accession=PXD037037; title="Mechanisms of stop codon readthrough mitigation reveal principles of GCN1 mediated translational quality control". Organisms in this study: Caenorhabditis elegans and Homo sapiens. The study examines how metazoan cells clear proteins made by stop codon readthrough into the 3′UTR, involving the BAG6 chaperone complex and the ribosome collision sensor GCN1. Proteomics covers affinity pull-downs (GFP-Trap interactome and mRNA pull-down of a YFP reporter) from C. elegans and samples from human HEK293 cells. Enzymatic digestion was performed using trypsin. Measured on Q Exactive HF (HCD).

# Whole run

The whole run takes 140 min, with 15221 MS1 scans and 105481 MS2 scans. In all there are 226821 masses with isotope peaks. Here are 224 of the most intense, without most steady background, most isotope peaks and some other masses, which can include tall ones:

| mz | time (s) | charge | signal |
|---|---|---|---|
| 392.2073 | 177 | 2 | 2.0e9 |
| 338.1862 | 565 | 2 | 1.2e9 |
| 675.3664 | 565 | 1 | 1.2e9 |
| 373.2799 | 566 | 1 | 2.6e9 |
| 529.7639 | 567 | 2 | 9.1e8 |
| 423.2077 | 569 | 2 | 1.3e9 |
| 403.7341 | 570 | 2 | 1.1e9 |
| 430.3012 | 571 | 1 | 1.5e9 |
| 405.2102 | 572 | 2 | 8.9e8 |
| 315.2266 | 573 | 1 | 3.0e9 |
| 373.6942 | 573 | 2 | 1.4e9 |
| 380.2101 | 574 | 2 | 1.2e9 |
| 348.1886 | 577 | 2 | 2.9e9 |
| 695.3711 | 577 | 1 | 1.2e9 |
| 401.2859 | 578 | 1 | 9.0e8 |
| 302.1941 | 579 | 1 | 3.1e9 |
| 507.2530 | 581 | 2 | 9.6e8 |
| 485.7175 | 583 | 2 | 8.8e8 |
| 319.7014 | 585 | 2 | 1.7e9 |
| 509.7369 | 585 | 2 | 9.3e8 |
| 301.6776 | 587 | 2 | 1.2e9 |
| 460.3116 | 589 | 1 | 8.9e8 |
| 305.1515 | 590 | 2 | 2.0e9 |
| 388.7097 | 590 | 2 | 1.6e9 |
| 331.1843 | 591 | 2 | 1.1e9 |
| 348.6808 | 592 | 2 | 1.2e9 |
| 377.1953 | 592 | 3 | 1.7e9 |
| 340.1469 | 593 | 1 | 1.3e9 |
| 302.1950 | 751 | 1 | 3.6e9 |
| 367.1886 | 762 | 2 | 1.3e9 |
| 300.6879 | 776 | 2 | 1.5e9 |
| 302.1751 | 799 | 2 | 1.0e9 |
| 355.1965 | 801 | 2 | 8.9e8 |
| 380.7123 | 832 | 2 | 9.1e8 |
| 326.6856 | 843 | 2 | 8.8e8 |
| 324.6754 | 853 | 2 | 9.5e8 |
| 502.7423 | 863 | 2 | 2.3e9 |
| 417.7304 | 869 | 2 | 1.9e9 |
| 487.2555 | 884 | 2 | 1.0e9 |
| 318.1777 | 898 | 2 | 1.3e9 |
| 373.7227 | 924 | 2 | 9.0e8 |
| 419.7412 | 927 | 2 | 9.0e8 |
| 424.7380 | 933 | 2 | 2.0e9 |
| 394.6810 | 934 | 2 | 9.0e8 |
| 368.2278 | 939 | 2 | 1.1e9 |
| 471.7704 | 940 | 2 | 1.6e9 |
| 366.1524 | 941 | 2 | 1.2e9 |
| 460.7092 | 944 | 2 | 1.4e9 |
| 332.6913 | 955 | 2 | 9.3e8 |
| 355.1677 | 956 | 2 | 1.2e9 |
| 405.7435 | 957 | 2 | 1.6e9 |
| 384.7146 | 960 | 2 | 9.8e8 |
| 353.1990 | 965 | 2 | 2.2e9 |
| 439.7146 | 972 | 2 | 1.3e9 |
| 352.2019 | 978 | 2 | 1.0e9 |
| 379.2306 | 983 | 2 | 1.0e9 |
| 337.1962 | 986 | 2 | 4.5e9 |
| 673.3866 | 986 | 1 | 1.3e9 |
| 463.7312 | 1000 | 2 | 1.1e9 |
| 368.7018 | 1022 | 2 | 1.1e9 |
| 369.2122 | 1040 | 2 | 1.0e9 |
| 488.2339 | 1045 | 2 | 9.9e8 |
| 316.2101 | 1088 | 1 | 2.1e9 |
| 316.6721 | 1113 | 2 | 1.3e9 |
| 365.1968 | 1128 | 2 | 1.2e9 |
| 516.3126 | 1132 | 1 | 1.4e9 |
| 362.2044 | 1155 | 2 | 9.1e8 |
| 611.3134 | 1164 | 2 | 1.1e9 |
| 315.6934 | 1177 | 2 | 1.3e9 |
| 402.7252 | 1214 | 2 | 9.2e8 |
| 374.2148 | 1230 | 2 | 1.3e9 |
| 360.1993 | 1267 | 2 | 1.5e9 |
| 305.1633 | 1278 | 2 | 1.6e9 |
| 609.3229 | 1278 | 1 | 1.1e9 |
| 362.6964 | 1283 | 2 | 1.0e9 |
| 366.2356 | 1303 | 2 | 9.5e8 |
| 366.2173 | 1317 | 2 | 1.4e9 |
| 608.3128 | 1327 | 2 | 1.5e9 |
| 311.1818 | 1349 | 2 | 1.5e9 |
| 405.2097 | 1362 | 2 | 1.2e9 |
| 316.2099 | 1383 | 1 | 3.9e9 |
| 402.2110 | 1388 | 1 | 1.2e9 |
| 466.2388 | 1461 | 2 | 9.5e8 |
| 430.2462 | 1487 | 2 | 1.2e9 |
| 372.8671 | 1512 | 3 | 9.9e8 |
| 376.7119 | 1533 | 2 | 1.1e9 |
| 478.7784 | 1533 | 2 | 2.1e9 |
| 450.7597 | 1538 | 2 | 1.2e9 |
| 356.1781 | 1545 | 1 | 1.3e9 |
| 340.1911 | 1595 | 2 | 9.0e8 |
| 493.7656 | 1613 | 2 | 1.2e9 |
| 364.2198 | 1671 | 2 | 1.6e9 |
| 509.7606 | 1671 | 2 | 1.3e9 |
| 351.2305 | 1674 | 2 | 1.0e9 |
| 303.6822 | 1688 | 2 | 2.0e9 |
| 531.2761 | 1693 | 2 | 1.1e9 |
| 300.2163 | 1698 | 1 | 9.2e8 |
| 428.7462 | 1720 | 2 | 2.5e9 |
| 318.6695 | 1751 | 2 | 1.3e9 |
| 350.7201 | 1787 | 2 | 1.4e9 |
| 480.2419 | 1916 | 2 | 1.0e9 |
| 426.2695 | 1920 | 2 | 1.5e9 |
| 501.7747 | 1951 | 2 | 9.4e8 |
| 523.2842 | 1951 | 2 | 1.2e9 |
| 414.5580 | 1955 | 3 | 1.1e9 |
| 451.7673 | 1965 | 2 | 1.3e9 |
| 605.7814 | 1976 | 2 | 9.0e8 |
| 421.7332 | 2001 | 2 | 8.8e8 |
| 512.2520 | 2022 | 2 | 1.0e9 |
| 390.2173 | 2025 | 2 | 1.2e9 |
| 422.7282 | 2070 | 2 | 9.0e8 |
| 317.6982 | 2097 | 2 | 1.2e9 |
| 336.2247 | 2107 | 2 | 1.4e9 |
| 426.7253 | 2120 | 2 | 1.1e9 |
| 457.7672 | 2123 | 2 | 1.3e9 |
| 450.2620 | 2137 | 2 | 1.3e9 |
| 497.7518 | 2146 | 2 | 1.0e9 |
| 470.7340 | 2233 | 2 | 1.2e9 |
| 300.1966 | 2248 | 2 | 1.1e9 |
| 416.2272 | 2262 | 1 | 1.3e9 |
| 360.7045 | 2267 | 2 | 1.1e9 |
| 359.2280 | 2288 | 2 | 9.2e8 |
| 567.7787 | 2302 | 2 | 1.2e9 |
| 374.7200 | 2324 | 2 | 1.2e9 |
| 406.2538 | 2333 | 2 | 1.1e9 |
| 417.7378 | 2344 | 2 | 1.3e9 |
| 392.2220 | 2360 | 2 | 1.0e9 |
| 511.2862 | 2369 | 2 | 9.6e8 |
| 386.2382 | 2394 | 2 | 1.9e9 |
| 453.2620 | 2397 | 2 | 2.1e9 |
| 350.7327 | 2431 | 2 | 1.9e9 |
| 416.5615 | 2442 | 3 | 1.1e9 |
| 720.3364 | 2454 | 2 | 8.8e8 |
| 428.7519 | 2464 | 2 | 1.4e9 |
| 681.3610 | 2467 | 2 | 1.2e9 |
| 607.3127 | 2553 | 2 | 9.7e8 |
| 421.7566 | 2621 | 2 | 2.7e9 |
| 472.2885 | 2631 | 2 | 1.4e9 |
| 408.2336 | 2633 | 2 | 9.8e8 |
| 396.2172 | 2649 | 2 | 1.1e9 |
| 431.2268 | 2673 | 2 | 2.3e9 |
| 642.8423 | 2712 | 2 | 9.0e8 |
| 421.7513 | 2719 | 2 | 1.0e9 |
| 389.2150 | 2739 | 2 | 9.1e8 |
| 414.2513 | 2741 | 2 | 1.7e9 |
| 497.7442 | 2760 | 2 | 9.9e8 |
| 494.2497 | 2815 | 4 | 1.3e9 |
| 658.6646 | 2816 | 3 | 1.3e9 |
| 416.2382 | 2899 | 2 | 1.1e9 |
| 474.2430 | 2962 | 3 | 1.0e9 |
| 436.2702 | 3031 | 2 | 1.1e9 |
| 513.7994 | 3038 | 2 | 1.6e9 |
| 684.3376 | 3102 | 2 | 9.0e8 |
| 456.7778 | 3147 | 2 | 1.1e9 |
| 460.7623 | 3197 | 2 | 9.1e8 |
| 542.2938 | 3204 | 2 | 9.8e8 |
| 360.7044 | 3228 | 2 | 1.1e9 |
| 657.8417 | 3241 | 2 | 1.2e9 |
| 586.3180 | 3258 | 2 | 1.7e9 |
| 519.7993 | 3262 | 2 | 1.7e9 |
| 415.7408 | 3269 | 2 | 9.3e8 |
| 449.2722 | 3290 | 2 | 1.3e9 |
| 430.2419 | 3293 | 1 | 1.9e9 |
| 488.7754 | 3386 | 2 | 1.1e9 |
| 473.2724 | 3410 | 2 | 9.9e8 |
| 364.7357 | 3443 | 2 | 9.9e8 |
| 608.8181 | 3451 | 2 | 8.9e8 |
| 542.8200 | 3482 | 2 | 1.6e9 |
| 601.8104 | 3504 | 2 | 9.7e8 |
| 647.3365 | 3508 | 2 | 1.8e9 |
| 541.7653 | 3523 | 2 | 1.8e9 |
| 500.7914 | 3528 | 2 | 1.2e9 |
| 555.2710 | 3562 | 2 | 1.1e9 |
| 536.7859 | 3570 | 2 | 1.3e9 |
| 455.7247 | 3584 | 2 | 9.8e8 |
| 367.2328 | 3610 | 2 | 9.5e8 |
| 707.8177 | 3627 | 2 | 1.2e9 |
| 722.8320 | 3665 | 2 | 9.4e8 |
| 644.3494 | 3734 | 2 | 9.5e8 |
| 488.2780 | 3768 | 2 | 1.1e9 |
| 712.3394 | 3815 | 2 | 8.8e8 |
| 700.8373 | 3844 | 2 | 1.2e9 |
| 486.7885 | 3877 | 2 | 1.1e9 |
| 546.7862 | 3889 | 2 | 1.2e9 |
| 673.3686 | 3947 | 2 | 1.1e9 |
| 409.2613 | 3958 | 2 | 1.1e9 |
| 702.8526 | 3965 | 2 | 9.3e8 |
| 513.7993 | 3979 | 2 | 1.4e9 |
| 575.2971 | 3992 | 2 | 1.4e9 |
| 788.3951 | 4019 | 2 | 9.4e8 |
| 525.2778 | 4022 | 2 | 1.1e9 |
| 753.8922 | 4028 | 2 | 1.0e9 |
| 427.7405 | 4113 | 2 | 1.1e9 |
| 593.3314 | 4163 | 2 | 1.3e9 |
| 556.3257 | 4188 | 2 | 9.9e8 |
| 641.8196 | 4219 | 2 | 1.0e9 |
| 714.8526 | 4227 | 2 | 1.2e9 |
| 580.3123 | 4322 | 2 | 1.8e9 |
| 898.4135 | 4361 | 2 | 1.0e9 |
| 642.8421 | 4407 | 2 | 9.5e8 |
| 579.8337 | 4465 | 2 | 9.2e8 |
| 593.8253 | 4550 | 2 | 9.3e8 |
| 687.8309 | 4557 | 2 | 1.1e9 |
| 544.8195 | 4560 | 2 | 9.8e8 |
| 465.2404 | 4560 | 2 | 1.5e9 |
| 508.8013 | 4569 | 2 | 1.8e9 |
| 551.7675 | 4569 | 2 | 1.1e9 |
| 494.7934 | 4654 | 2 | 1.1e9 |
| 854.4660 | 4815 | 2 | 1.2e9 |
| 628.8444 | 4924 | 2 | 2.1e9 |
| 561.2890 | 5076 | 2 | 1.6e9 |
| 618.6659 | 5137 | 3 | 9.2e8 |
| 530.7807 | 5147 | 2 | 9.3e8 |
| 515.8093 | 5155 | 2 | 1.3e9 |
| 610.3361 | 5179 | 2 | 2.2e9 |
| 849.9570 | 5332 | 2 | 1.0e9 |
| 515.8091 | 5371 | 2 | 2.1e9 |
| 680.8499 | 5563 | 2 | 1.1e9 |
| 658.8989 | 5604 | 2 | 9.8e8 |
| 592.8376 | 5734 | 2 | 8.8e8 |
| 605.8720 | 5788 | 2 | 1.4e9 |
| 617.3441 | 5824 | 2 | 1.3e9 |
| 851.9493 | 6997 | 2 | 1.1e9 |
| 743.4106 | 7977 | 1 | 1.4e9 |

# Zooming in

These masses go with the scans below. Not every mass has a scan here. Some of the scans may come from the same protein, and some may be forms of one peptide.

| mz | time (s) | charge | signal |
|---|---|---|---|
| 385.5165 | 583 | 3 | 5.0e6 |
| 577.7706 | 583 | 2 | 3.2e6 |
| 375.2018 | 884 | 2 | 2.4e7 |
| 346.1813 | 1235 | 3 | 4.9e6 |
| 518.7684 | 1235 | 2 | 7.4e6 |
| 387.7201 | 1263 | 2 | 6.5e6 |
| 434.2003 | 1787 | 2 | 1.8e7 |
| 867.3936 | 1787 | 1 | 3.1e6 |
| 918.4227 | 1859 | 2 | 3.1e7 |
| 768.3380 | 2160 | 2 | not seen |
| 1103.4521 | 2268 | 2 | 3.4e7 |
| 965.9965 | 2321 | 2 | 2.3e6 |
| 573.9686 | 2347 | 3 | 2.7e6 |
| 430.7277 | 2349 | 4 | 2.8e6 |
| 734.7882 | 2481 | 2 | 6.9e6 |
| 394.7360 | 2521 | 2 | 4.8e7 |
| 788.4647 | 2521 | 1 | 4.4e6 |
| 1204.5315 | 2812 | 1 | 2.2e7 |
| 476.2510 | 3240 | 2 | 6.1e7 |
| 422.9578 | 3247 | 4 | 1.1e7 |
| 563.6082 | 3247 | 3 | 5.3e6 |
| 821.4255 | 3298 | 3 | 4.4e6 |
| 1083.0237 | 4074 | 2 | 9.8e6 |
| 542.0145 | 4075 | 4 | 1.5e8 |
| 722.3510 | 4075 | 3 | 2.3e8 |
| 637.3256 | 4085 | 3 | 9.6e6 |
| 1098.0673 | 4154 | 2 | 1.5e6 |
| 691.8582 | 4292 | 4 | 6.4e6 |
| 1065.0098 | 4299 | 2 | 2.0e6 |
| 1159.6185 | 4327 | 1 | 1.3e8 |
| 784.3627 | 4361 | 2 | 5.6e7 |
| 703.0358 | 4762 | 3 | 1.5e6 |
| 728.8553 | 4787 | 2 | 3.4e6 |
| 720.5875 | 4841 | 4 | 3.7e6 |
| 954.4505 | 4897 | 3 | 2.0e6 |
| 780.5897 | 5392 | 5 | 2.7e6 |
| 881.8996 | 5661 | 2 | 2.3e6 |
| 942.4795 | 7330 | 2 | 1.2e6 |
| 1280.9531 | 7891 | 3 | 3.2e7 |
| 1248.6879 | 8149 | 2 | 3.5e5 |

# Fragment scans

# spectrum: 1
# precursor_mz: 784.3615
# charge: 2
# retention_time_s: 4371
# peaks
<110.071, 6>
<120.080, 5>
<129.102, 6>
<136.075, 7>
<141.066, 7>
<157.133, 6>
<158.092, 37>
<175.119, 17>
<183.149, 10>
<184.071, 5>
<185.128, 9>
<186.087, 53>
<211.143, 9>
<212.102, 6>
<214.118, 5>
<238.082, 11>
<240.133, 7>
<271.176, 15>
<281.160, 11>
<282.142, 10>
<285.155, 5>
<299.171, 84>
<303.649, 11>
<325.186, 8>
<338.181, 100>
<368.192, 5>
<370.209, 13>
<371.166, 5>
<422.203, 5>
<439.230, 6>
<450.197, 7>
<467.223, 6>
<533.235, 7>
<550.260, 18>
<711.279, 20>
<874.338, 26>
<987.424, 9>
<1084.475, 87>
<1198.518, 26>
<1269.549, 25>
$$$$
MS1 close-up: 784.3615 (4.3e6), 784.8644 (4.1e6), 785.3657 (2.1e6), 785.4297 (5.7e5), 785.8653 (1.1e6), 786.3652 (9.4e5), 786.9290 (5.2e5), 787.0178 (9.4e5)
Annotated peaks: none made
Putative peptide: no peptide assigned

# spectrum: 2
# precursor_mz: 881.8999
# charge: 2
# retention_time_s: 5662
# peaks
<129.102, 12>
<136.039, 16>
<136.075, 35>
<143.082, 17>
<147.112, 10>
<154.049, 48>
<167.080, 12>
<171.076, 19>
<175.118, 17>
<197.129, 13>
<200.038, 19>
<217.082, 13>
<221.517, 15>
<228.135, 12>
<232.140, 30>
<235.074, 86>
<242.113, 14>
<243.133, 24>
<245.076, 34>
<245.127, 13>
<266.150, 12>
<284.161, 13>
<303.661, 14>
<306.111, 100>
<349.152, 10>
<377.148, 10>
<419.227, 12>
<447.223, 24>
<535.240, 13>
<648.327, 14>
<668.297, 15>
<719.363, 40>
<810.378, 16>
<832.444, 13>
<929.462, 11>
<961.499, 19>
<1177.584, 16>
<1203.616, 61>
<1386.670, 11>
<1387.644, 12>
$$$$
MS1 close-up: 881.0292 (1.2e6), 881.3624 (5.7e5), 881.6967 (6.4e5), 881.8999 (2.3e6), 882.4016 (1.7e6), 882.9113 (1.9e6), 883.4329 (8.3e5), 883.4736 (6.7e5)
Annotated peaks:
306.111 b3
235.074 b2
719.363 y6
243.133 y2-H2O
171.076 b2-CH4SO
242.113 b3-CH4SO
1387.644 b14
1386.670 y13
349.152 a4
377.148 b4
Putative peptide: SM(ox)AASGN(deam)LGHTPFVDEL
Estimated confidence: 0.60
Next best: none

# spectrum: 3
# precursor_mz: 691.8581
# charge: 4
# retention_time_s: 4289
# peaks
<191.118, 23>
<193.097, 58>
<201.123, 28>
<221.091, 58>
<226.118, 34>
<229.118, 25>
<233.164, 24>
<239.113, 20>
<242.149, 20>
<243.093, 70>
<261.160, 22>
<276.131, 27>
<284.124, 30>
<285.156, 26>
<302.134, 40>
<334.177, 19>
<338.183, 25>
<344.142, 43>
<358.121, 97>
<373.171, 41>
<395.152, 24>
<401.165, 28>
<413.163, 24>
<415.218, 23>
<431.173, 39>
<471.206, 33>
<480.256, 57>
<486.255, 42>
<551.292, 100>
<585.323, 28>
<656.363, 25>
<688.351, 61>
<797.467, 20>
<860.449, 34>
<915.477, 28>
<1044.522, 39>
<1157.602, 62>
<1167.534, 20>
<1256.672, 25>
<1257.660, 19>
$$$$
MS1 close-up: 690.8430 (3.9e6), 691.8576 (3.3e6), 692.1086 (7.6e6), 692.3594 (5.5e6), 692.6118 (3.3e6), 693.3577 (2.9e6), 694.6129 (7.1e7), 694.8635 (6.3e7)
Annotated peaks:
551.292 y5
1157.602 y10
688.351 y6
480.256 y4
486.255 b4
373.171 int DK(cm)A
302.134 int DK(cm)
1044.522 y9
226.118 int PQ
860.449 y15++
585.323 b5
201.123 a2
915.477 y8
276.131 int FQ
338.183 y2
229.118 b2
656.363 b6
1256.672 y11
415.218 b3
242.149 int AVA
239.113 int TH
Putative peptide: IDK(cm)AVAFQNPQTHVIENLHAAAYR
Estimated confidence: 0.75
Next best: none

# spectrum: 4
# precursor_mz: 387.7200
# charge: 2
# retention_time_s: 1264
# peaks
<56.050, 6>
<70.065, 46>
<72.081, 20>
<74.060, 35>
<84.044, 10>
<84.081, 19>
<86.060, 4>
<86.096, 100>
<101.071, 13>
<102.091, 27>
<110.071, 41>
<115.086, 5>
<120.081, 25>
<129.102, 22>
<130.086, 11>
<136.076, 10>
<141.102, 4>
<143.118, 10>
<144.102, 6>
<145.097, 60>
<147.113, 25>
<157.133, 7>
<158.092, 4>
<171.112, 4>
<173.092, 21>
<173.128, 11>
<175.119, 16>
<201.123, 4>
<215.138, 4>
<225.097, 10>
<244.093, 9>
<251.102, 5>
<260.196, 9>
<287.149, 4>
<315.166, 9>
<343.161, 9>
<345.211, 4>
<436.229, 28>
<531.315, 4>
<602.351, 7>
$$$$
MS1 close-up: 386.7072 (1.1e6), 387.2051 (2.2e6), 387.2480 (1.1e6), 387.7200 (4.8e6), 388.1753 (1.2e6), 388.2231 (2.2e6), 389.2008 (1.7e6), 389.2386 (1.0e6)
Annotated peaks:
86.096 immonium L/I
145.097 a2
74.060 a1
147.113 y1
129.102 y1-H2O
173.092 b2
72.081 immonium V
84.081 immonium K-NH3
130.086 y1-NH3
343.161 int AGDV
260.196 y2
244.093 int AGD
602.351 y6
531.315 y5
Putative peptide: TAAGDVIK
Estimated confidence: 0.70
Next best: none

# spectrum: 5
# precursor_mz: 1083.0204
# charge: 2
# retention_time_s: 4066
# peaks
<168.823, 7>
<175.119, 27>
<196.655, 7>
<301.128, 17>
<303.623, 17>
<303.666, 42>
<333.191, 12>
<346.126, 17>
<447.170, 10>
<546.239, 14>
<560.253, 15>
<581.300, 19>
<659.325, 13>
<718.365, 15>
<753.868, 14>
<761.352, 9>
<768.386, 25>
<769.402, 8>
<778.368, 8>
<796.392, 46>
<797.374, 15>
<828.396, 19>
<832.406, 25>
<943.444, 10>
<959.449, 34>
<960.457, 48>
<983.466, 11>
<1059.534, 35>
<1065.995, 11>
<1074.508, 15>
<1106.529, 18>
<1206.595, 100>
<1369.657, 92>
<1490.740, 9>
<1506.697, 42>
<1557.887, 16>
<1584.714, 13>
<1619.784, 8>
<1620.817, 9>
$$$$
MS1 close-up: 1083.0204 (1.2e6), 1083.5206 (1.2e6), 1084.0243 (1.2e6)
Annotated peaks:
1206.595 y10
1369.657 y11
960.457 y8
796.392 b7
1506.697 y12
1059.534 y9
959.449 b8
175.119 y1
832.406 y7
768.386 a7
581.300 y5
1106.529 b9
301.128 int HY
346.126 int SEE
718.365 y6
1074.508 parent-NH3++
546.239 b5
753.868 y12++
659.325 b6
1584.714 b13
333.191 y3
943.444 y8-NH3
447.170 int TSEE
1619.784 y13
778.368 b7-H2O
Putative peptide: VTSEELHYFVQNHFTSAR
Estimated confidence: 0.99
Next best: none

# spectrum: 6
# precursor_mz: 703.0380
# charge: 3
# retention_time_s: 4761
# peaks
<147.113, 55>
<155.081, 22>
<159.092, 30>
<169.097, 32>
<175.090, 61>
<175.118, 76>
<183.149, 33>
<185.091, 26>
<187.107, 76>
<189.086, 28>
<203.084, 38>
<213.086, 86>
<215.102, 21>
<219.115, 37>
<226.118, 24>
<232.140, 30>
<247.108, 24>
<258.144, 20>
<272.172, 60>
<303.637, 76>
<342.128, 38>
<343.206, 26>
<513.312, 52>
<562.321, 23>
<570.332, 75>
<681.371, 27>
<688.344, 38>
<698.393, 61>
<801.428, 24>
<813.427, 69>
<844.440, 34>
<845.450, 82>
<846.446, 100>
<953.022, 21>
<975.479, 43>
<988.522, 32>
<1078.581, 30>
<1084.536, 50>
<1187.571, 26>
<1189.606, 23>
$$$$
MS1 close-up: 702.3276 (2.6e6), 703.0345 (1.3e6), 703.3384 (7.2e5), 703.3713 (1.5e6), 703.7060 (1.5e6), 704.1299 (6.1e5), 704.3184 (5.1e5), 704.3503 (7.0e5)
Annotated peaks:
175.118 y1
570.332 y6
813.427 y8
698.393 y7
175.090 a2
513.312 y5
1084.536 b10
203.084 b2
688.344 b6
988.522 y19++
232.140 y2
681.371 y7-NH3
226.118 int GPA
801.428 b7
Putative peptide: MAESLRIPEGPIDQGPAIGR
Estimated confidence: 0.99
Next best: none

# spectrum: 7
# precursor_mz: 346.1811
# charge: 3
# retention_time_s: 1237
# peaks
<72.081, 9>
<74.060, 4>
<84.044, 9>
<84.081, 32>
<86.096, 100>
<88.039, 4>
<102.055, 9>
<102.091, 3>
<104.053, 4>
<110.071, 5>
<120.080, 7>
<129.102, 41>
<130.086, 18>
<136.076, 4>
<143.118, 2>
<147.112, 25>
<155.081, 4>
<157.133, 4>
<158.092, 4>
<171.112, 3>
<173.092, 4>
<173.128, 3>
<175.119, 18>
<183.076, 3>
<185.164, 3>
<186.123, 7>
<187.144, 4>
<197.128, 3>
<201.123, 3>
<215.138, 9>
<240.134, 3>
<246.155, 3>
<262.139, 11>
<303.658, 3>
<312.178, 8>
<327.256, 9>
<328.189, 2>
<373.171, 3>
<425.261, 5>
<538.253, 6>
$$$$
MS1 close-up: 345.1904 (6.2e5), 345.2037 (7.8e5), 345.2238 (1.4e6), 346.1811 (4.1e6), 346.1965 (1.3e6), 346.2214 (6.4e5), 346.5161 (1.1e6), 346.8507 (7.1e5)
Annotated peaks:
86.096 immonium L/I
129.102 y1-H2O
84.081 immonium K-NH3
147.112 y1
130.086 y1-NH3
262.139 y2
84.044 immonium E-H2O
102.055 immonium E
215.138 a2
186.123 int GK
120.080 immonium F
538.253 y4
88.039 immonium D
74.060 y1++
373.171 y3-H2O
Putative peptide: LEAGKFEDK
Estimated confidence: 0.90
Next best: none

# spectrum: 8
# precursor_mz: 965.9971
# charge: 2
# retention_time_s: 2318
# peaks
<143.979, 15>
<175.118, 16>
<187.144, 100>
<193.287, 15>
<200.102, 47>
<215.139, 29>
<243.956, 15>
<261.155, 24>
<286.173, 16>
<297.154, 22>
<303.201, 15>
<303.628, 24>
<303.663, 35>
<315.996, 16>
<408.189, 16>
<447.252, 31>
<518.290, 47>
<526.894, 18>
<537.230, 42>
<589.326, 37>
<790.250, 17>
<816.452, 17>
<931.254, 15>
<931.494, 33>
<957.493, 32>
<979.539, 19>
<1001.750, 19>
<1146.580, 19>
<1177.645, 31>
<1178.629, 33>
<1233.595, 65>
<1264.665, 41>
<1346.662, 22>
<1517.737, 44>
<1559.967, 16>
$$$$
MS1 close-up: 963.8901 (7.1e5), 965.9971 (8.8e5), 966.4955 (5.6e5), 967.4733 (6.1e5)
Annotated peaks:
187.144 a2
1233.595 y11
200.102 int AQ
518.290 y4
1517.737 y14
589.326 y5
931.494 y8
447.252 y3
215.139 b2
261.155 y2
1346.662 y12
1146.580 y10
816.452 y7
286.173 b3
Putative peptide: TIAQGNLSNTDVQAAK(cm)NK
Estimated confidence: 0.75
Next best: none

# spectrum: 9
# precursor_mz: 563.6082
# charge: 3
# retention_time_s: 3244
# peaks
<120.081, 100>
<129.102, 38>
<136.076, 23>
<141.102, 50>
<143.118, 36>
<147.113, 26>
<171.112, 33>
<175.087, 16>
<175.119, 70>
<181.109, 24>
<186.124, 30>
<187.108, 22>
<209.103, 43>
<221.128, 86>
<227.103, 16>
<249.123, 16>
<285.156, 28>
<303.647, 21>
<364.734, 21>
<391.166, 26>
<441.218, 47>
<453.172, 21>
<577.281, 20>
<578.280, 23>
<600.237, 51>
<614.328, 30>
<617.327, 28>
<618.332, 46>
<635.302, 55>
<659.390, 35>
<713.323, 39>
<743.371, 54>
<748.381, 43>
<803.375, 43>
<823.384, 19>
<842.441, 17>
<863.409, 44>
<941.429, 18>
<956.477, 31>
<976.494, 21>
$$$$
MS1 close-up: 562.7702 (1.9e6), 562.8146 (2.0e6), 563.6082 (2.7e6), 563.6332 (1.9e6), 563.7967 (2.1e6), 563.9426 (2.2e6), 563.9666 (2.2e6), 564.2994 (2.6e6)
Annotated peaks:
120.081 immonium F
175.119 y1
635.302 y5
600.237 b5
441.218 y3
863.409 y7
748.381 y6
209.103 b2
713.323 b6
143.118 int LG-CO
171.112 int LG
181.109 a2
578.280 y4
453.172 b4
976.494 y8
941.429 b8
Putative peptide: HADEFLLDLGHHER
Estimated confidence: 0.99
Next best: none

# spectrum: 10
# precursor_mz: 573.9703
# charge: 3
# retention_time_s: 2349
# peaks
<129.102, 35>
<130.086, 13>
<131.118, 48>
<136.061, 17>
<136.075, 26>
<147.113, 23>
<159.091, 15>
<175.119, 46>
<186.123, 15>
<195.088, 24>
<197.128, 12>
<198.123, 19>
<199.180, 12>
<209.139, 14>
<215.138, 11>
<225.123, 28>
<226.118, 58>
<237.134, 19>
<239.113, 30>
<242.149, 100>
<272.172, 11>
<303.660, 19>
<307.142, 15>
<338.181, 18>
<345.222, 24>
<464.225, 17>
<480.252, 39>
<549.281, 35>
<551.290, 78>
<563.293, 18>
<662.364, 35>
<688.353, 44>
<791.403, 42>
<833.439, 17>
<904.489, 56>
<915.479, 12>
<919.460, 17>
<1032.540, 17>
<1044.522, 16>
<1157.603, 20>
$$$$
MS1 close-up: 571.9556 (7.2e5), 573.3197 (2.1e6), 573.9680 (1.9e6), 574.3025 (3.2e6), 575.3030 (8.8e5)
Annotated peaks:
551.290 y5
226.118 b2
175.119 y1
688.353 y6
480.252 y4
136.075 immonium Y
1157.603 y10
198.123 a2
338.181 y2
563.293 b5
464.225 b4
919.460 b8
1032.540 b9
1044.522 y9
915.479 y8
Putative peptide: PQTHVIENLHAAAYR
Estimated confidence: 0.99
Next best: none

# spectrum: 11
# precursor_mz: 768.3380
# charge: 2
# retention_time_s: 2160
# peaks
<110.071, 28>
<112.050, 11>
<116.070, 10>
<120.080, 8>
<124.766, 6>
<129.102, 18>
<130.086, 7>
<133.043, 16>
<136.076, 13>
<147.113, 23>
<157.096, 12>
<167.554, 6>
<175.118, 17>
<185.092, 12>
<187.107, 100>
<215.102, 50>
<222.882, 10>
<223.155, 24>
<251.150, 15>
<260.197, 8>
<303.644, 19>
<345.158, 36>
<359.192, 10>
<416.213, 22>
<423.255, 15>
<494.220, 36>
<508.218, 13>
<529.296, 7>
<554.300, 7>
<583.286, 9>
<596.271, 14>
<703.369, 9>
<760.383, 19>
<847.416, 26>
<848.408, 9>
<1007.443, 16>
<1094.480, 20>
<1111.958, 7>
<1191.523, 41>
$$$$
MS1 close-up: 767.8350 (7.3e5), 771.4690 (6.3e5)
Annotated peaks: none made
Putative peptide: no peptide assigned

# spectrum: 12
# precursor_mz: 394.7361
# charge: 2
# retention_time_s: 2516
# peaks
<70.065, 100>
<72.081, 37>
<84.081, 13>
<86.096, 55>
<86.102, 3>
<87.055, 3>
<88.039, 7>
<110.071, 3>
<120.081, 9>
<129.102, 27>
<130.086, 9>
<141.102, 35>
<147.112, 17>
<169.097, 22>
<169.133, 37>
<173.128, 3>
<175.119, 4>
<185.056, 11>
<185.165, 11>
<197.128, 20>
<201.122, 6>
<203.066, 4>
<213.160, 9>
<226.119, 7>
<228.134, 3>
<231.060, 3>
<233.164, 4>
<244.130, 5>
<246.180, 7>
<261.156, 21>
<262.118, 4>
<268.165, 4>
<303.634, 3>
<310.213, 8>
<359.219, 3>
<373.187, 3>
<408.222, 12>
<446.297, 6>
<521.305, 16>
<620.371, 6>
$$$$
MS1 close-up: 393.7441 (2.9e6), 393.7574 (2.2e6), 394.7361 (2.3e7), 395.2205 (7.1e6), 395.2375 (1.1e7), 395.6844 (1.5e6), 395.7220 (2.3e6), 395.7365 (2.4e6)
Annotated peaks:
70.065 immonium P
86.096 immonium L/I
72.081 immonium V
169.133 int PV-CO
141.102 a2
129.102 y1-H2O
169.097 b2
261.156 y2
197.128 int PV
147.112 y1
521.305 y4
84.081 immonium K-NH3
408.222 y3
185.165 int VL-CO
213.160 int VL
130.086 y1-NH3
120.081 immonium F
310.213 int PVL
620.371 y5
244.130 y2-NH3
268.165 b3
262.118 int FN
359.219 y6++
87.055 immonium N
Putative peptide: APVLFNK
Estimated confidence: 0.99
Next best: none

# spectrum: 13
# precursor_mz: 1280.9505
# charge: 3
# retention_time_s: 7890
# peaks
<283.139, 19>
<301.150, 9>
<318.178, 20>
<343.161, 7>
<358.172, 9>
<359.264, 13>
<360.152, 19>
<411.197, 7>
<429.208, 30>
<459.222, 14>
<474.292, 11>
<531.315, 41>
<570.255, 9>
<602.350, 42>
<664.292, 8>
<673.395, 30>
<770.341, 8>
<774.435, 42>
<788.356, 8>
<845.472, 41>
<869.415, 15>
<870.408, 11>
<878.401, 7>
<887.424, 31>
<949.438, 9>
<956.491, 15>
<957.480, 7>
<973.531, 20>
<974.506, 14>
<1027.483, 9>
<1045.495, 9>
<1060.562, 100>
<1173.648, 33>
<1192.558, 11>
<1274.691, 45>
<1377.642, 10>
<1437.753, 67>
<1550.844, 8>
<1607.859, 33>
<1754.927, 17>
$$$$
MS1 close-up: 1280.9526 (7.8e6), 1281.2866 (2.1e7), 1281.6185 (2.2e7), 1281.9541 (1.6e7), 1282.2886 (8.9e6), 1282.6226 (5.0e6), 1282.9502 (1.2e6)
Annotated peaks:
1060.562 y11
1437.753 y14
1274.691 y13
602.350 y6
774.435 y8
531.315 y5
845.472 y9
1607.859 y16
1173.648 y12
887.424 b8
429.208 b4
973.531 y10
283.139 b3-H2O
1754.927 y17
869.415 b8-H2O
459.222 int PFDV
359.264 y3
474.292 y4
1192.558 b11
1377.642 b13
1027.483 b10-H2O
358.172 int TQQ
1045.495 b10
301.150 b3
788.356 b7
770.341 b7-H2O
1550.844 y15
411.197 b4-H2O
343.161 int AGDV
Putative peptide: ATQQPFDVSAFNASYSDSGLFGIYTISQATAAGDVIK
Estimated confidence: 0.99
Next best: none

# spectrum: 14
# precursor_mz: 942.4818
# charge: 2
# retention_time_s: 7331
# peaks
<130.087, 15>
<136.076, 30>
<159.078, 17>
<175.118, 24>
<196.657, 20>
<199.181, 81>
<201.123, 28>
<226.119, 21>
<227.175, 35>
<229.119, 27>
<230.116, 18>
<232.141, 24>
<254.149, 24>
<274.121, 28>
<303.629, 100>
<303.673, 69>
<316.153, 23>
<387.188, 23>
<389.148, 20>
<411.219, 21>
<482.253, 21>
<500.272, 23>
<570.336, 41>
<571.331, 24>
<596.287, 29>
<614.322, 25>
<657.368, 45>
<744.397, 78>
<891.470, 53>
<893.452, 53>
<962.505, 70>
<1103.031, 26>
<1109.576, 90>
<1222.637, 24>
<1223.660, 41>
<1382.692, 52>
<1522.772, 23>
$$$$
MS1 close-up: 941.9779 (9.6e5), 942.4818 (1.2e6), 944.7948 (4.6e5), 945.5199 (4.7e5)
Annotated peaks:
1109.576 y10
744.397 y7
962.505 y9
891.470 y8
1382.692 y12
657.368 y6
570.336 y5
274.121 int LC(cam)
201.123 int SL
229.119 int LD
232.141 y2
175.118 y1
254.149 b3-H2O
500.272 b5
387.188 b4
226.119 int PQ
389.148 int DLC(cam)
159.078 b2
Putative peptide: ASLDLC(cam)LFAFSSPQLGR picked at isotope +2
Estimated confidence: 0.99
Next best: none

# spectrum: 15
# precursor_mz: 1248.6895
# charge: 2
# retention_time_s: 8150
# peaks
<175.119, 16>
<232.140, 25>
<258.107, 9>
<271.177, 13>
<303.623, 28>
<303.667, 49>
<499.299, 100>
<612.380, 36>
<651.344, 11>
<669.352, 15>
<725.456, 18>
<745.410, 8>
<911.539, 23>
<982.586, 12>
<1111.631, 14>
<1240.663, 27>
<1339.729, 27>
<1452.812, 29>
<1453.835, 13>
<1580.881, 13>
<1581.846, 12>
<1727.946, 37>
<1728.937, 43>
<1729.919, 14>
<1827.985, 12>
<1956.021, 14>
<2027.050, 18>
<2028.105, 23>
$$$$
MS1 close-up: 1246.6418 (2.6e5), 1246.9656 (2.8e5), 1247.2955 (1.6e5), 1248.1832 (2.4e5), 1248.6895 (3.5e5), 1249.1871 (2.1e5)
Annotated peaks:
499.299 y5
1728.937 y15 13C
1727.946 y15
612.380 y6
1452.812 y13
1240.663 y11
1339.729 y12
232.140 y2
911.539 y8
725.456 y7
175.119 y1
669.352 b8
1956.021 y17
1111.631 y10
1580.881 y14
982.586 y9
651.344 b8-H2O
Putative peptide: AVGAGLAEVFQLVEEAWLLPAVGR picked at isotope +1
Estimated confidence: 0.98
Next best: none

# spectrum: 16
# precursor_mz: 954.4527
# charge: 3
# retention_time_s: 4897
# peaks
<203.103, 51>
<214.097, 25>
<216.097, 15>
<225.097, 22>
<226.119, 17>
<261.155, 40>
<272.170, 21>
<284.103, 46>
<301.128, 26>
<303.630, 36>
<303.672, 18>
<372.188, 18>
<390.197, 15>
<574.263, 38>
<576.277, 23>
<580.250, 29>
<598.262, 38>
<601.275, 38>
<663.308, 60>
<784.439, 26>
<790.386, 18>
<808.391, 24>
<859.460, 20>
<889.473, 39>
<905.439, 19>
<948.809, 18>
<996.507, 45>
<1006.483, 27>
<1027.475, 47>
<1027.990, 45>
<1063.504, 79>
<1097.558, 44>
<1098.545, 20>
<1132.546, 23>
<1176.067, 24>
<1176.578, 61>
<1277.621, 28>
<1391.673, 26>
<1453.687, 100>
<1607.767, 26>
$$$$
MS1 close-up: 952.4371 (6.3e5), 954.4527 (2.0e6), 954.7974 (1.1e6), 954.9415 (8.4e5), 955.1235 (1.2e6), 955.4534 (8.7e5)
Annotated peaks:
1453.687 y13
1027.475 y19++
996.507 y8
1097.558 y9
598.262 b5
601.275 int PC(cam)TGGK
580.250 b5-H2O
784.439 y6
1176.067 y22++
808.391 b7
1132.546 y21++
905.439 b8
790.386 b7-H2O
216.097 int TGG
Putative peptide: EMLHSPLPC(cam)TGGKPSGDTPDVFISYR
Estimated confidence: 0.90
Next best: none
Probable co-eluting peptide: WNTDNTLGTEISWENK (2+, m/z 954.44): y2 261.155, b2 301.128, y3 390.197, y4 576.277, y5 663.308, y8 1006.483, y9 1063.504, y10 1176.578, y11 1277.621, y12 1391.673

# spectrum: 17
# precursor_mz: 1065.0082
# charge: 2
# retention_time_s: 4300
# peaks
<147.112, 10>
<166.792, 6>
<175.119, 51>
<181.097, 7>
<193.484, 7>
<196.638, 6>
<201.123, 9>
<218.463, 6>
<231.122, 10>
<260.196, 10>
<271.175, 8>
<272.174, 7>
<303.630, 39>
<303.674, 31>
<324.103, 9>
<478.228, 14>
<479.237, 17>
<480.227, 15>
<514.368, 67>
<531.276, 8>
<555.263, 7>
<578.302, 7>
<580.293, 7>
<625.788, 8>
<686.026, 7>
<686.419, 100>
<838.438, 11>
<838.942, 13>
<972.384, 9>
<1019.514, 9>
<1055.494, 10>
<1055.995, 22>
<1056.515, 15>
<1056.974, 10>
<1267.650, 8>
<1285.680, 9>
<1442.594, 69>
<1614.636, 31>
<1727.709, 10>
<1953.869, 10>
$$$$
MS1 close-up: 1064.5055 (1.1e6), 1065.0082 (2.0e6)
Annotated peaks:
686.419 y6
1442.594 b11
514.368 y4
175.119 y1
1614.636 b13
1055.995 parent-NH3++
838.942 y14++ 13C
838.438 y14++
1727.709 b14
1953.869 b16
1055.494 parent-H2O++
324.103 b2
1285.680 y11
972.384 b7
271.175 y2-NH3
1267.650 y11-H2O
Putative peptide: YC(cam)ESFREQQVDGDLLLR picked at isotope +1
Estimated confidence: 0.99
Next best: none

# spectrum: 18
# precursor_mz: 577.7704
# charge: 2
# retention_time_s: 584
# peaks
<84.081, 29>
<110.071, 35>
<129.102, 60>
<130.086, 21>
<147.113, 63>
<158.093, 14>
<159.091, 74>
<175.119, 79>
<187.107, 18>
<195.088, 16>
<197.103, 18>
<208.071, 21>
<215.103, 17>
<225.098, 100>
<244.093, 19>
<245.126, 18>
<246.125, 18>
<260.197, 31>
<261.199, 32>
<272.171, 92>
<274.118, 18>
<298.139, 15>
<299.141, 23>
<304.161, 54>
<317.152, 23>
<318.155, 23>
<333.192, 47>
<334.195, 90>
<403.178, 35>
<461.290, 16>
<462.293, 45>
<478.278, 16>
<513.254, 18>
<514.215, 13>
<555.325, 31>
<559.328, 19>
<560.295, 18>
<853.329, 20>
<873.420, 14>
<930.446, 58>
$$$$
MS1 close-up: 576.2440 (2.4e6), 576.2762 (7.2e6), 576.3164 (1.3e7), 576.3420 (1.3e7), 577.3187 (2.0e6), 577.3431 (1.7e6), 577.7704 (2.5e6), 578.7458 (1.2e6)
Annotated peaks:
225.098 b2
175.119 y1
930.446 y9
110.071 immonium H
555.325 y5
245.126 y2-NH3
197.103 a2
873.420 y8
158.093 y1-NH3
Putative peptide: SHGSC(cam)APPVSR
Estimated confidence: 0.90
Next best: none

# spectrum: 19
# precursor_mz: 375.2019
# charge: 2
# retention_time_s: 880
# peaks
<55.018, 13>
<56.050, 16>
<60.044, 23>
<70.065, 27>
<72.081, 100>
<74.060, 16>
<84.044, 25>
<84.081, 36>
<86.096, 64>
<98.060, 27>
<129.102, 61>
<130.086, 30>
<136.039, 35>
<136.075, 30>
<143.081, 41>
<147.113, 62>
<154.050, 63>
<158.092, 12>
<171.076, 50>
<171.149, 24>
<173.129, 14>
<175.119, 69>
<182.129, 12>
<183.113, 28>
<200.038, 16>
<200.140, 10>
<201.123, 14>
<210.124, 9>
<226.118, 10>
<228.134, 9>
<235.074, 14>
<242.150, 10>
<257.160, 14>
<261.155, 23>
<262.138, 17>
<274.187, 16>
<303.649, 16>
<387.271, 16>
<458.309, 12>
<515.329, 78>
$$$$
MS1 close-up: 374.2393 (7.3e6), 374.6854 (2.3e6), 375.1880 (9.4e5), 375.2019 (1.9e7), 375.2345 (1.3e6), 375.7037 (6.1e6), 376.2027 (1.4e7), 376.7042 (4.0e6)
Annotated peaks:
72.081 immonium V
515.329 y5
175.119 y1
86.096 immonium L/I
171.076 b2-CH4SO
60.044 a1
274.187 y2
387.271 y3
257.160 y2-NH3
235.074 b2
458.309 y4
158.092 y1-NH3
242.150 int GAI
Putative peptide: SM(ox)GAIVR
Estimated confidence: 0.99
Next best: none

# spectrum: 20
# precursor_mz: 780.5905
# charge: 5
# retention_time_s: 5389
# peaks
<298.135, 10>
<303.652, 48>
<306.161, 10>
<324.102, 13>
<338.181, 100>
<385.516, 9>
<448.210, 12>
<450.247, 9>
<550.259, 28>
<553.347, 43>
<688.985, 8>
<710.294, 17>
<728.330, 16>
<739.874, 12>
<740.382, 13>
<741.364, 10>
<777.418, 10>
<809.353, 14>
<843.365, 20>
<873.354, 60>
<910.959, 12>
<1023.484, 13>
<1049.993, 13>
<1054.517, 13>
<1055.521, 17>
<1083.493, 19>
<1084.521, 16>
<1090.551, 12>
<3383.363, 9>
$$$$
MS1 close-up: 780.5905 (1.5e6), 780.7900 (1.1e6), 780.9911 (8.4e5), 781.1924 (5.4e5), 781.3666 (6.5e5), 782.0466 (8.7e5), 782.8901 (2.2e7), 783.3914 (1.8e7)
Annotated peaks:
338.181 y2
873.354 y6
550.259 y4
1083.493 y8
710.294 y5
324.102 int YC(cam)
1049.993 y18++
Putative peptide: AVAFQNPQTHVIENLHAAAYRNALANPLYC(cam)PDYR picked at isotope +1
Estimated confidence: 0.55
Next best: none

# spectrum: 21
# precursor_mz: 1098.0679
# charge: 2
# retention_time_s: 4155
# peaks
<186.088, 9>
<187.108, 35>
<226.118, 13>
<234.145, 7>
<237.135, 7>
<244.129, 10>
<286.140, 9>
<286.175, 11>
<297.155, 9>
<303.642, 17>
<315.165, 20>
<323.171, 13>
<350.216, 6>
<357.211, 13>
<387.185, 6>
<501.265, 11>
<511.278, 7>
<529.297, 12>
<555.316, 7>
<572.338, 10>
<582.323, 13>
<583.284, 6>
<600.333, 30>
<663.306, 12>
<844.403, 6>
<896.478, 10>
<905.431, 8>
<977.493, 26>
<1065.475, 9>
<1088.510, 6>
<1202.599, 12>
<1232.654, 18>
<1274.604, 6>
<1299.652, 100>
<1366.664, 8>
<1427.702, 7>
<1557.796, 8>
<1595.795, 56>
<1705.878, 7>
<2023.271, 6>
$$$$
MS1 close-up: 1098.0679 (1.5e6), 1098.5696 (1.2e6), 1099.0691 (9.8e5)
Annotated peaks:
1299.652 y11
1595.795 y15
600.333 b6
977.493 y8
315.165 int ATAA
323.171 int PPQ
226.118 int PQ
357.211 b3
582.323 b6-H2O
1202.599 y10
663.306 int PPQPQD
529.297 b5
286.175 b2
244.129 int ATA
896.478 b10
572.338 a6
297.155 int APAG
1427.702 y13
Putative peptide: VK(cm)ATAAPAGAPPQPQDLEFTK
Estimated confidence: 0.40
Next best: none

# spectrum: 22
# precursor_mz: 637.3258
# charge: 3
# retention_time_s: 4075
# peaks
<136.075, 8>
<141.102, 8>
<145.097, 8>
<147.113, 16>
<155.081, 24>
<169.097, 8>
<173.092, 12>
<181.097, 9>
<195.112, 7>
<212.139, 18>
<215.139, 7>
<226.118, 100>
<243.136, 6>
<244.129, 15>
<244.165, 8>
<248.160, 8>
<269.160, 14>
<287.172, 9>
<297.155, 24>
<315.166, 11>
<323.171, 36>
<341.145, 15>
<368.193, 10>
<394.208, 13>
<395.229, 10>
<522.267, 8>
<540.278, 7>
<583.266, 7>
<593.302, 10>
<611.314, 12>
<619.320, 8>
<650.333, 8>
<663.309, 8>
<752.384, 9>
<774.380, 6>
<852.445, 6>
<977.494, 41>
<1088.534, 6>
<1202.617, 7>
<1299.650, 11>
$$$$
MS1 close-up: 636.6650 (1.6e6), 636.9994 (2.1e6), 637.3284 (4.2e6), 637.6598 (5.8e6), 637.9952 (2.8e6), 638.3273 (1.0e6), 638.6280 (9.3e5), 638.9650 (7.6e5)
Annotated peaks:
226.118 b3-H2O
977.494 y8
323.171 int PPQ
155.081 b2-H2O
297.155 b4-H2O
147.113 y1
244.129 b3
341.145 int PQD
394.208 b5-H2O
611.314 b8
173.092 b2
315.166 b4
1299.650 y11
395.229 y3
593.302 b8-H2O
287.172 a4
752.384 y6
141.102 int AP-CO
522.267 b7-H2O
663.309 int PPQPQD
650.333 y11++
145.097 a2
169.097 int AP
248.160 y2
540.278 b7
215.139 int LE-CO
195.112 int PP
1088.534 y9-NH3
243.136 int LE
Putative peptide: ATAAPAGAPPQPQDLEFTK
Estimated confidence: 0.99
Next best: none

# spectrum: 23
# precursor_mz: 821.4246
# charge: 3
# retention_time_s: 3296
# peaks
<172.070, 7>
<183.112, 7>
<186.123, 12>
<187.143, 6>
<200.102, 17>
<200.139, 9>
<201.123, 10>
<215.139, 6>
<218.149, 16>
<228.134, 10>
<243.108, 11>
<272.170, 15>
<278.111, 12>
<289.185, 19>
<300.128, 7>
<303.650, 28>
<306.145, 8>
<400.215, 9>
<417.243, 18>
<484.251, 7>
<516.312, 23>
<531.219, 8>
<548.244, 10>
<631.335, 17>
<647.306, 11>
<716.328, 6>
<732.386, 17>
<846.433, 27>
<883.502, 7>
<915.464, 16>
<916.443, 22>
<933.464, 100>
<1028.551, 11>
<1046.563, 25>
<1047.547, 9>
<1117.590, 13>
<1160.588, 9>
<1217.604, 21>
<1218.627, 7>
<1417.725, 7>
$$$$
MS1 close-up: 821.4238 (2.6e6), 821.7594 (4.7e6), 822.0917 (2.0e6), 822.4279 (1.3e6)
Annotated peaks:
933.464 b8
846.433 y8
1046.563 b9
516.312 y5
916.443 b8-NH3
1217.604 y12
289.185 y3
417.243 y4
200.102 int AQ
631.335 y6
732.386 y7
915.464 b8-H2O
218.149 y2
1117.590 b10
278.111 int YN
647.306 b6
1028.551 b9-H2O
243.108 int NQ
548.244 b5
201.123 y2-NH3
228.134 int QV
200.139 y2-H2O
400.215 y4-NH3
1160.588 y11
531.219 b5-NH3
306.145 b3
172.070 int GN
300.128 int QGN
187.143 int TI-CO
215.139 int TI
Putative peptide: AAYNQVK(cam)TIAQGNLSNTDVQAAK
Estimated confidence: 0.70
Next best: none

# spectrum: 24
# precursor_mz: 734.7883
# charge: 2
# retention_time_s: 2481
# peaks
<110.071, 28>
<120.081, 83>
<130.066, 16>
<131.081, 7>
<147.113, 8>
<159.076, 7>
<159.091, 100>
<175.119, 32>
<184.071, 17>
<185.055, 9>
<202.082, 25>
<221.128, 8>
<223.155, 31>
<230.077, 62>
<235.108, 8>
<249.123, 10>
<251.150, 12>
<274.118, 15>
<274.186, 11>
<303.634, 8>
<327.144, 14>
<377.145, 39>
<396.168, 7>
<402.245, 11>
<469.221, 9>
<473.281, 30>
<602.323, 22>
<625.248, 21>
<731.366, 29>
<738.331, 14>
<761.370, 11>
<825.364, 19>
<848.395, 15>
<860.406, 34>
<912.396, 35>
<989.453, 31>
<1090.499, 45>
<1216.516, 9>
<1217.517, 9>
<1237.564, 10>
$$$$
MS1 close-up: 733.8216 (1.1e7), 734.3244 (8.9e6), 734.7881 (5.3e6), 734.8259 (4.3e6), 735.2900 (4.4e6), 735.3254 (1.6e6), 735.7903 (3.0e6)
Annotated peaks: none made
Putative peptide: unidentified
A peptide near this m/z would explain some peaks: NDFTEEEEAQVR (2+, m/z 733.82): y1 175.119, b2 230.077, y2 274.186, b3 377.145, y3 402.245, y4 473.281, y5 602.323, y6 731.366, y7 860.406, y8 989.453, y9 1090.499, y10 1237.564

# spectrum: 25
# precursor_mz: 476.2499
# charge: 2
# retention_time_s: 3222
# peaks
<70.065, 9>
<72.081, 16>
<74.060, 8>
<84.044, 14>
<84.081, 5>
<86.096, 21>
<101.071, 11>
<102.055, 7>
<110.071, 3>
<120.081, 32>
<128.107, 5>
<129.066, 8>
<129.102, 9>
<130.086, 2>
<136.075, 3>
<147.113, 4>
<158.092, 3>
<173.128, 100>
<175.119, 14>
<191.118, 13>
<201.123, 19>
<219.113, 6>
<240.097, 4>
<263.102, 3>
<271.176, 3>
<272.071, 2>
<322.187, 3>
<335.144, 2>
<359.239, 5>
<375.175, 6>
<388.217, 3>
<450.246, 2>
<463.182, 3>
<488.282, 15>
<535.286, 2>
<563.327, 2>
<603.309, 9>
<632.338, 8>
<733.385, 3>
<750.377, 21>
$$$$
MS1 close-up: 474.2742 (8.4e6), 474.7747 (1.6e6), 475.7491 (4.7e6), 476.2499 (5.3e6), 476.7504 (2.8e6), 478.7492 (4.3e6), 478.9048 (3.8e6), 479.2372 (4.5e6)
Annotated peaks:
120.081 immonium F
191.118 a2
70.065 immonium P
129.102 y1-H2O
74.060 immonium T
632.338 y6
219.113 b2
84.081 immonium K-NH3
147.113 y1
388.217 y4
733.385 y7
535.286 y5
130.086 y1-NH3
Putative peptide: AFTPFSGPK
Estimated confidence: 0.95
Next best: none
Probable co-eluting peptide: TVFDEAIR (2+, m/z 475.75): y1 175.119, b2 201.123, y3 359.239, y4 488.282, y5 603.309, y6 750.377

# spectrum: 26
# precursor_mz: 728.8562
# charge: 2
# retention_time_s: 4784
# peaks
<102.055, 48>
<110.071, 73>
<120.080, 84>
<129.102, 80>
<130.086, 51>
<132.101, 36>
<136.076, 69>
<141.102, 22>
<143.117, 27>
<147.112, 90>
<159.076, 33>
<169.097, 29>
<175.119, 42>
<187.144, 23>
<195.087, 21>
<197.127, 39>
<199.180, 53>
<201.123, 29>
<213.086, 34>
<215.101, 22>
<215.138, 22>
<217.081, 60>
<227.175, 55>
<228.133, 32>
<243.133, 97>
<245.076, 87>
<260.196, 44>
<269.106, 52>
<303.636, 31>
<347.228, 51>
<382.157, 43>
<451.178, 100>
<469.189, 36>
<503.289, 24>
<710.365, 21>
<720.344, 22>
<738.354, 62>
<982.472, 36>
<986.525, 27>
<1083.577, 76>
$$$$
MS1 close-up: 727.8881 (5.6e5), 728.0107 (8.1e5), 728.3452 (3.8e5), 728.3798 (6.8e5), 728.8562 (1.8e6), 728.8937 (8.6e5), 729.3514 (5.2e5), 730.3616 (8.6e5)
Annotated peaks:
243.133 y2-H2O
120.080 immonium F
110.071 immonium H
738.354 b8
102.055 immonium E
982.472 b10
132.101 y1
159.076 b2
720.344 parent-NH3++
Putative peptide: ASGNLGHTPFVDEL
Estimated confidence: 0.80
Next best: none

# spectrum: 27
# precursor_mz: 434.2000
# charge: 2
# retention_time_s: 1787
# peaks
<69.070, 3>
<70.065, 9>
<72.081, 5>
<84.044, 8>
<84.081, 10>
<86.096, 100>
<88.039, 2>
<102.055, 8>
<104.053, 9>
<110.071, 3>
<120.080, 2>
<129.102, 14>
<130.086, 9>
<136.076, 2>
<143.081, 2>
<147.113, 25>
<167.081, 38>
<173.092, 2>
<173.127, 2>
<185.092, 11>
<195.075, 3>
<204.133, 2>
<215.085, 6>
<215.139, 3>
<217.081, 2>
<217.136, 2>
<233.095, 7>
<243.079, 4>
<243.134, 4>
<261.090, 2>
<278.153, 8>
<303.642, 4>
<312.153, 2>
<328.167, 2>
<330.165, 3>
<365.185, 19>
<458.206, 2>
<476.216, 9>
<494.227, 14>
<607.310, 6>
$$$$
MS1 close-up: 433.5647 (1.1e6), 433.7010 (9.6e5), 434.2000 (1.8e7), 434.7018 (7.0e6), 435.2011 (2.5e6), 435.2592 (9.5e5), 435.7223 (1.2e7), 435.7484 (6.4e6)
Annotated peaks:
86.096 immonium L/I
147.113 y1
365.185 y3
129.102 y1-H2O
494.227 y4
84.081 immonium K-NH3
476.216 y4-H2O
130.086 y1-NH3
104.053 immonium M
278.153 y2
102.055 a1
84.044 immonium E-H2O
233.095 a2
607.310 y5
243.079 b2-H2O
243.134 int IE
215.139 int IE-CO
330.165 int IES
312.153 int IES-H2O
261.090 b2
217.081 int ES
Putative peptide: EMIESMK
Estimated confidence: 0.90
Next best: none

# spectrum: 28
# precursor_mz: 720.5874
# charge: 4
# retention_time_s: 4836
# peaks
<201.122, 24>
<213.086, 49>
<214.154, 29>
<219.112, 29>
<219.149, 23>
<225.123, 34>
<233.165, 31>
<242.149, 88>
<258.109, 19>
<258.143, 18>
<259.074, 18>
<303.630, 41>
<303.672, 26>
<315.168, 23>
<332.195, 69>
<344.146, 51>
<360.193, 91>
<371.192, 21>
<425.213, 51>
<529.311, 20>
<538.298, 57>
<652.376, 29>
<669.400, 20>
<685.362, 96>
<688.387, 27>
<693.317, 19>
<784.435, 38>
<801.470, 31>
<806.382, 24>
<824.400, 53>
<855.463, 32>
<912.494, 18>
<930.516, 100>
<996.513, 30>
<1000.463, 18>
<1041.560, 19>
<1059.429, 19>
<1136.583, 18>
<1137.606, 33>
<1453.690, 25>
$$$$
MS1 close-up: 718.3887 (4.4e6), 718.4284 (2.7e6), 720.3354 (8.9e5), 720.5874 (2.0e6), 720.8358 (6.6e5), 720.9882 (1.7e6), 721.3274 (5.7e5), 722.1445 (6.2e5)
Annotated peaks:
685.362 y5
538.298 y4
824.400 b7
425.213 y3
213.086 b2-CH4SO
784.435 y6
996.513 y8
1453.690 y13
806.382 b7-H2O
259.074 b2-H2O
Putative peptide: EM(ox)LHSPLPC(cam)TGGKPSGDTPDVFISYR picked at isotope +2
Estimated confidence: 0.90
Next best: none

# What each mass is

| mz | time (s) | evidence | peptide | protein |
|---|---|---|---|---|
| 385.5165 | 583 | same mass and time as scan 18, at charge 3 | SHGSC(cam)APPVSR | PLD6 |
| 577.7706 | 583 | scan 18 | SHGSC(cam)APPVSR | PLD6 |
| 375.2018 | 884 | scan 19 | SM(ox)GAIVR | NNT |
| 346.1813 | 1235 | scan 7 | LEAGKFEDK | SARM1 |
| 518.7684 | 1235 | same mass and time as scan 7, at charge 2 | LEAGKFEDK | SARM1 |
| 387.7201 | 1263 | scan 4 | TAAGDVIK (uncertain) | UQCRC2, if the peptide is right |
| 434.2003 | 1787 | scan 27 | EMIESMK | NNT |
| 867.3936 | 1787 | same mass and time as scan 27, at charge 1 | EMIESMK | NNT |
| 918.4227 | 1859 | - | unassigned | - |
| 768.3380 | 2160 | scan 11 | unassigned | - |
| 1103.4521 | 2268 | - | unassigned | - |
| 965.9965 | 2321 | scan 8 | TIAQGNLSNTDVQAAK(cm)NK (uncertain) | UQCRC2, if the peptide is right |
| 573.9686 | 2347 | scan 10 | PQTHVIENLHAAAYR | UQCRC2 |
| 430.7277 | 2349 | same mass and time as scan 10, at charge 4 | PQTHVIENLHAAAYR | UQCRC2 |
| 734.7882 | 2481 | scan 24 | unassigned | - |
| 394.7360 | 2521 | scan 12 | APVLFNK | NNT |
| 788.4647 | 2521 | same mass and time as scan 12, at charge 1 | APVLFNK | NNT |
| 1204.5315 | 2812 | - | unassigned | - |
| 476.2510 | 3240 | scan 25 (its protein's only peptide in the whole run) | AFTPFSGPK | PEPD (rests on one peptide) |
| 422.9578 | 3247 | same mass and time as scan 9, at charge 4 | HADEFLLDLGHHER | FUT8 |
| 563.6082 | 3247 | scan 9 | HADEFLLDLGHHER | FUT8 |
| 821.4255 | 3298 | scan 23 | AAYNQVK(cam)TIAQGNLSNTDVQAAK (uncertain) | UQCRC2, if the peptide is right |
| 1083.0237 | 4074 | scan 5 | VTSEELHYFVQNHFTSAR | UQCRC2 |
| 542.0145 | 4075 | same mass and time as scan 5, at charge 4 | VTSEELHYFVQNHFTSAR | UQCRC2 |
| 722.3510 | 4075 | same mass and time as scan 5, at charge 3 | VTSEELHYFVQNHFTSAR | UQCRC2 |
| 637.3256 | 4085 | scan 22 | ATAAPAGAPPQPQDLEFTK | UQCRC2 |
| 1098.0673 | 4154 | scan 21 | VK(cm)ATAAPAGAPPQPQDLEFTK (only a guess) | UQCRC2, if the peptide is right |
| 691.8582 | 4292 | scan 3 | IDK(cm)AVAFQNPQTHVIENLHAAAYR (uncertain) | UQCRC2, if the peptide is right |
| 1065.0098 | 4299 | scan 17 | YC(cam)ESFREQQVDGDLLLR picked at isotope +1 | SARM1 |
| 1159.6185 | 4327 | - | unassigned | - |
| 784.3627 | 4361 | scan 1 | unassigned | - |
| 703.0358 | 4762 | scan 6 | MAESLRIPEGPIDQGPAIGR | FUT8 |
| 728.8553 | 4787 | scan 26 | ASGNLGHTPFVDEL (uncertain) | UQCRC2, if the peptide is right |
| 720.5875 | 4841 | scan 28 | EM(ox)LHSPLPC(cam)TGGKPSGDTPDVFISYR picked at isotope +2 | SARM1 |
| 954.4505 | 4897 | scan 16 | EMLHSPLPC(cam)TGGKPSGDTPDVFISYR | SARM1 |
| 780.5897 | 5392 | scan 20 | AVAFQNPQTHVIENLHAAAYRNALANPLYC(cam)PDYR picked at isotope +1 (uncertain) | UQCRC2, if the peptide is right |
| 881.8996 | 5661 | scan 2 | SM(ox)AASGN(deam)LGHTPFVDEL (uncertain) | UQCRC2, if the peptide is right |
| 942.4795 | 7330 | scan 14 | ASLDLC(cam)LFAFSSPQLGR picked at isotope +2 | PLD6 |
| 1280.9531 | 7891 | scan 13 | ATQQPFDVSAFNASYSDSGLFGIYTISQATAAGDVIK | UQCRC2 |
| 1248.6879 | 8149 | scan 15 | AVGAGLAEVFQLVEEAWLLPAVGR picked at isotope +1 | SARM1 |

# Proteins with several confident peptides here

- Scans 5, 10, 13 and 22: 4 peptides of Cytochrome b-c1 complex subunit 2, mitochondrial (UQCRC2, P22695, Homo sapiens). These scans cover residues 24-42, 169-183, 200-217 and 316-352 of its 453 residues. Scans 2, 3, 4, 8, 20, 21, 23 and 26 may belong here too.
- Scans 6 and 9: 2 peptides of Alpha-(1,6)-fucosyltransferase (FUT8, Q9BYC5, Homo sapiens). These scans cover residues 63-82 and 148-161 of its 575 residues.
- Scans 7, 15, 16, 17 and 28: 4 peptides of NAD(+) hydrolase SARM1 (SARM1, Q6SZW1, Homo sapiens). These scans cover residues 87-110, 429-445, 544-569 and 598-606 of its 724 residues.
- Scans 12, 19 and 27: 3 peptides of NAD(P) transhydrogenase, mitochondrial (NNT, Q13423, Homo sapiens). These scans cover residues 248-254 and 325-338 of its 1086 residues.
- Scans 14 and 18: 2 peptides of Mitochondrial cardiolipin hydrolase (PLD6, Q8N2A8, Homo sapiens). These scans cover residues 92-108 and 222-232 of its 252 residues.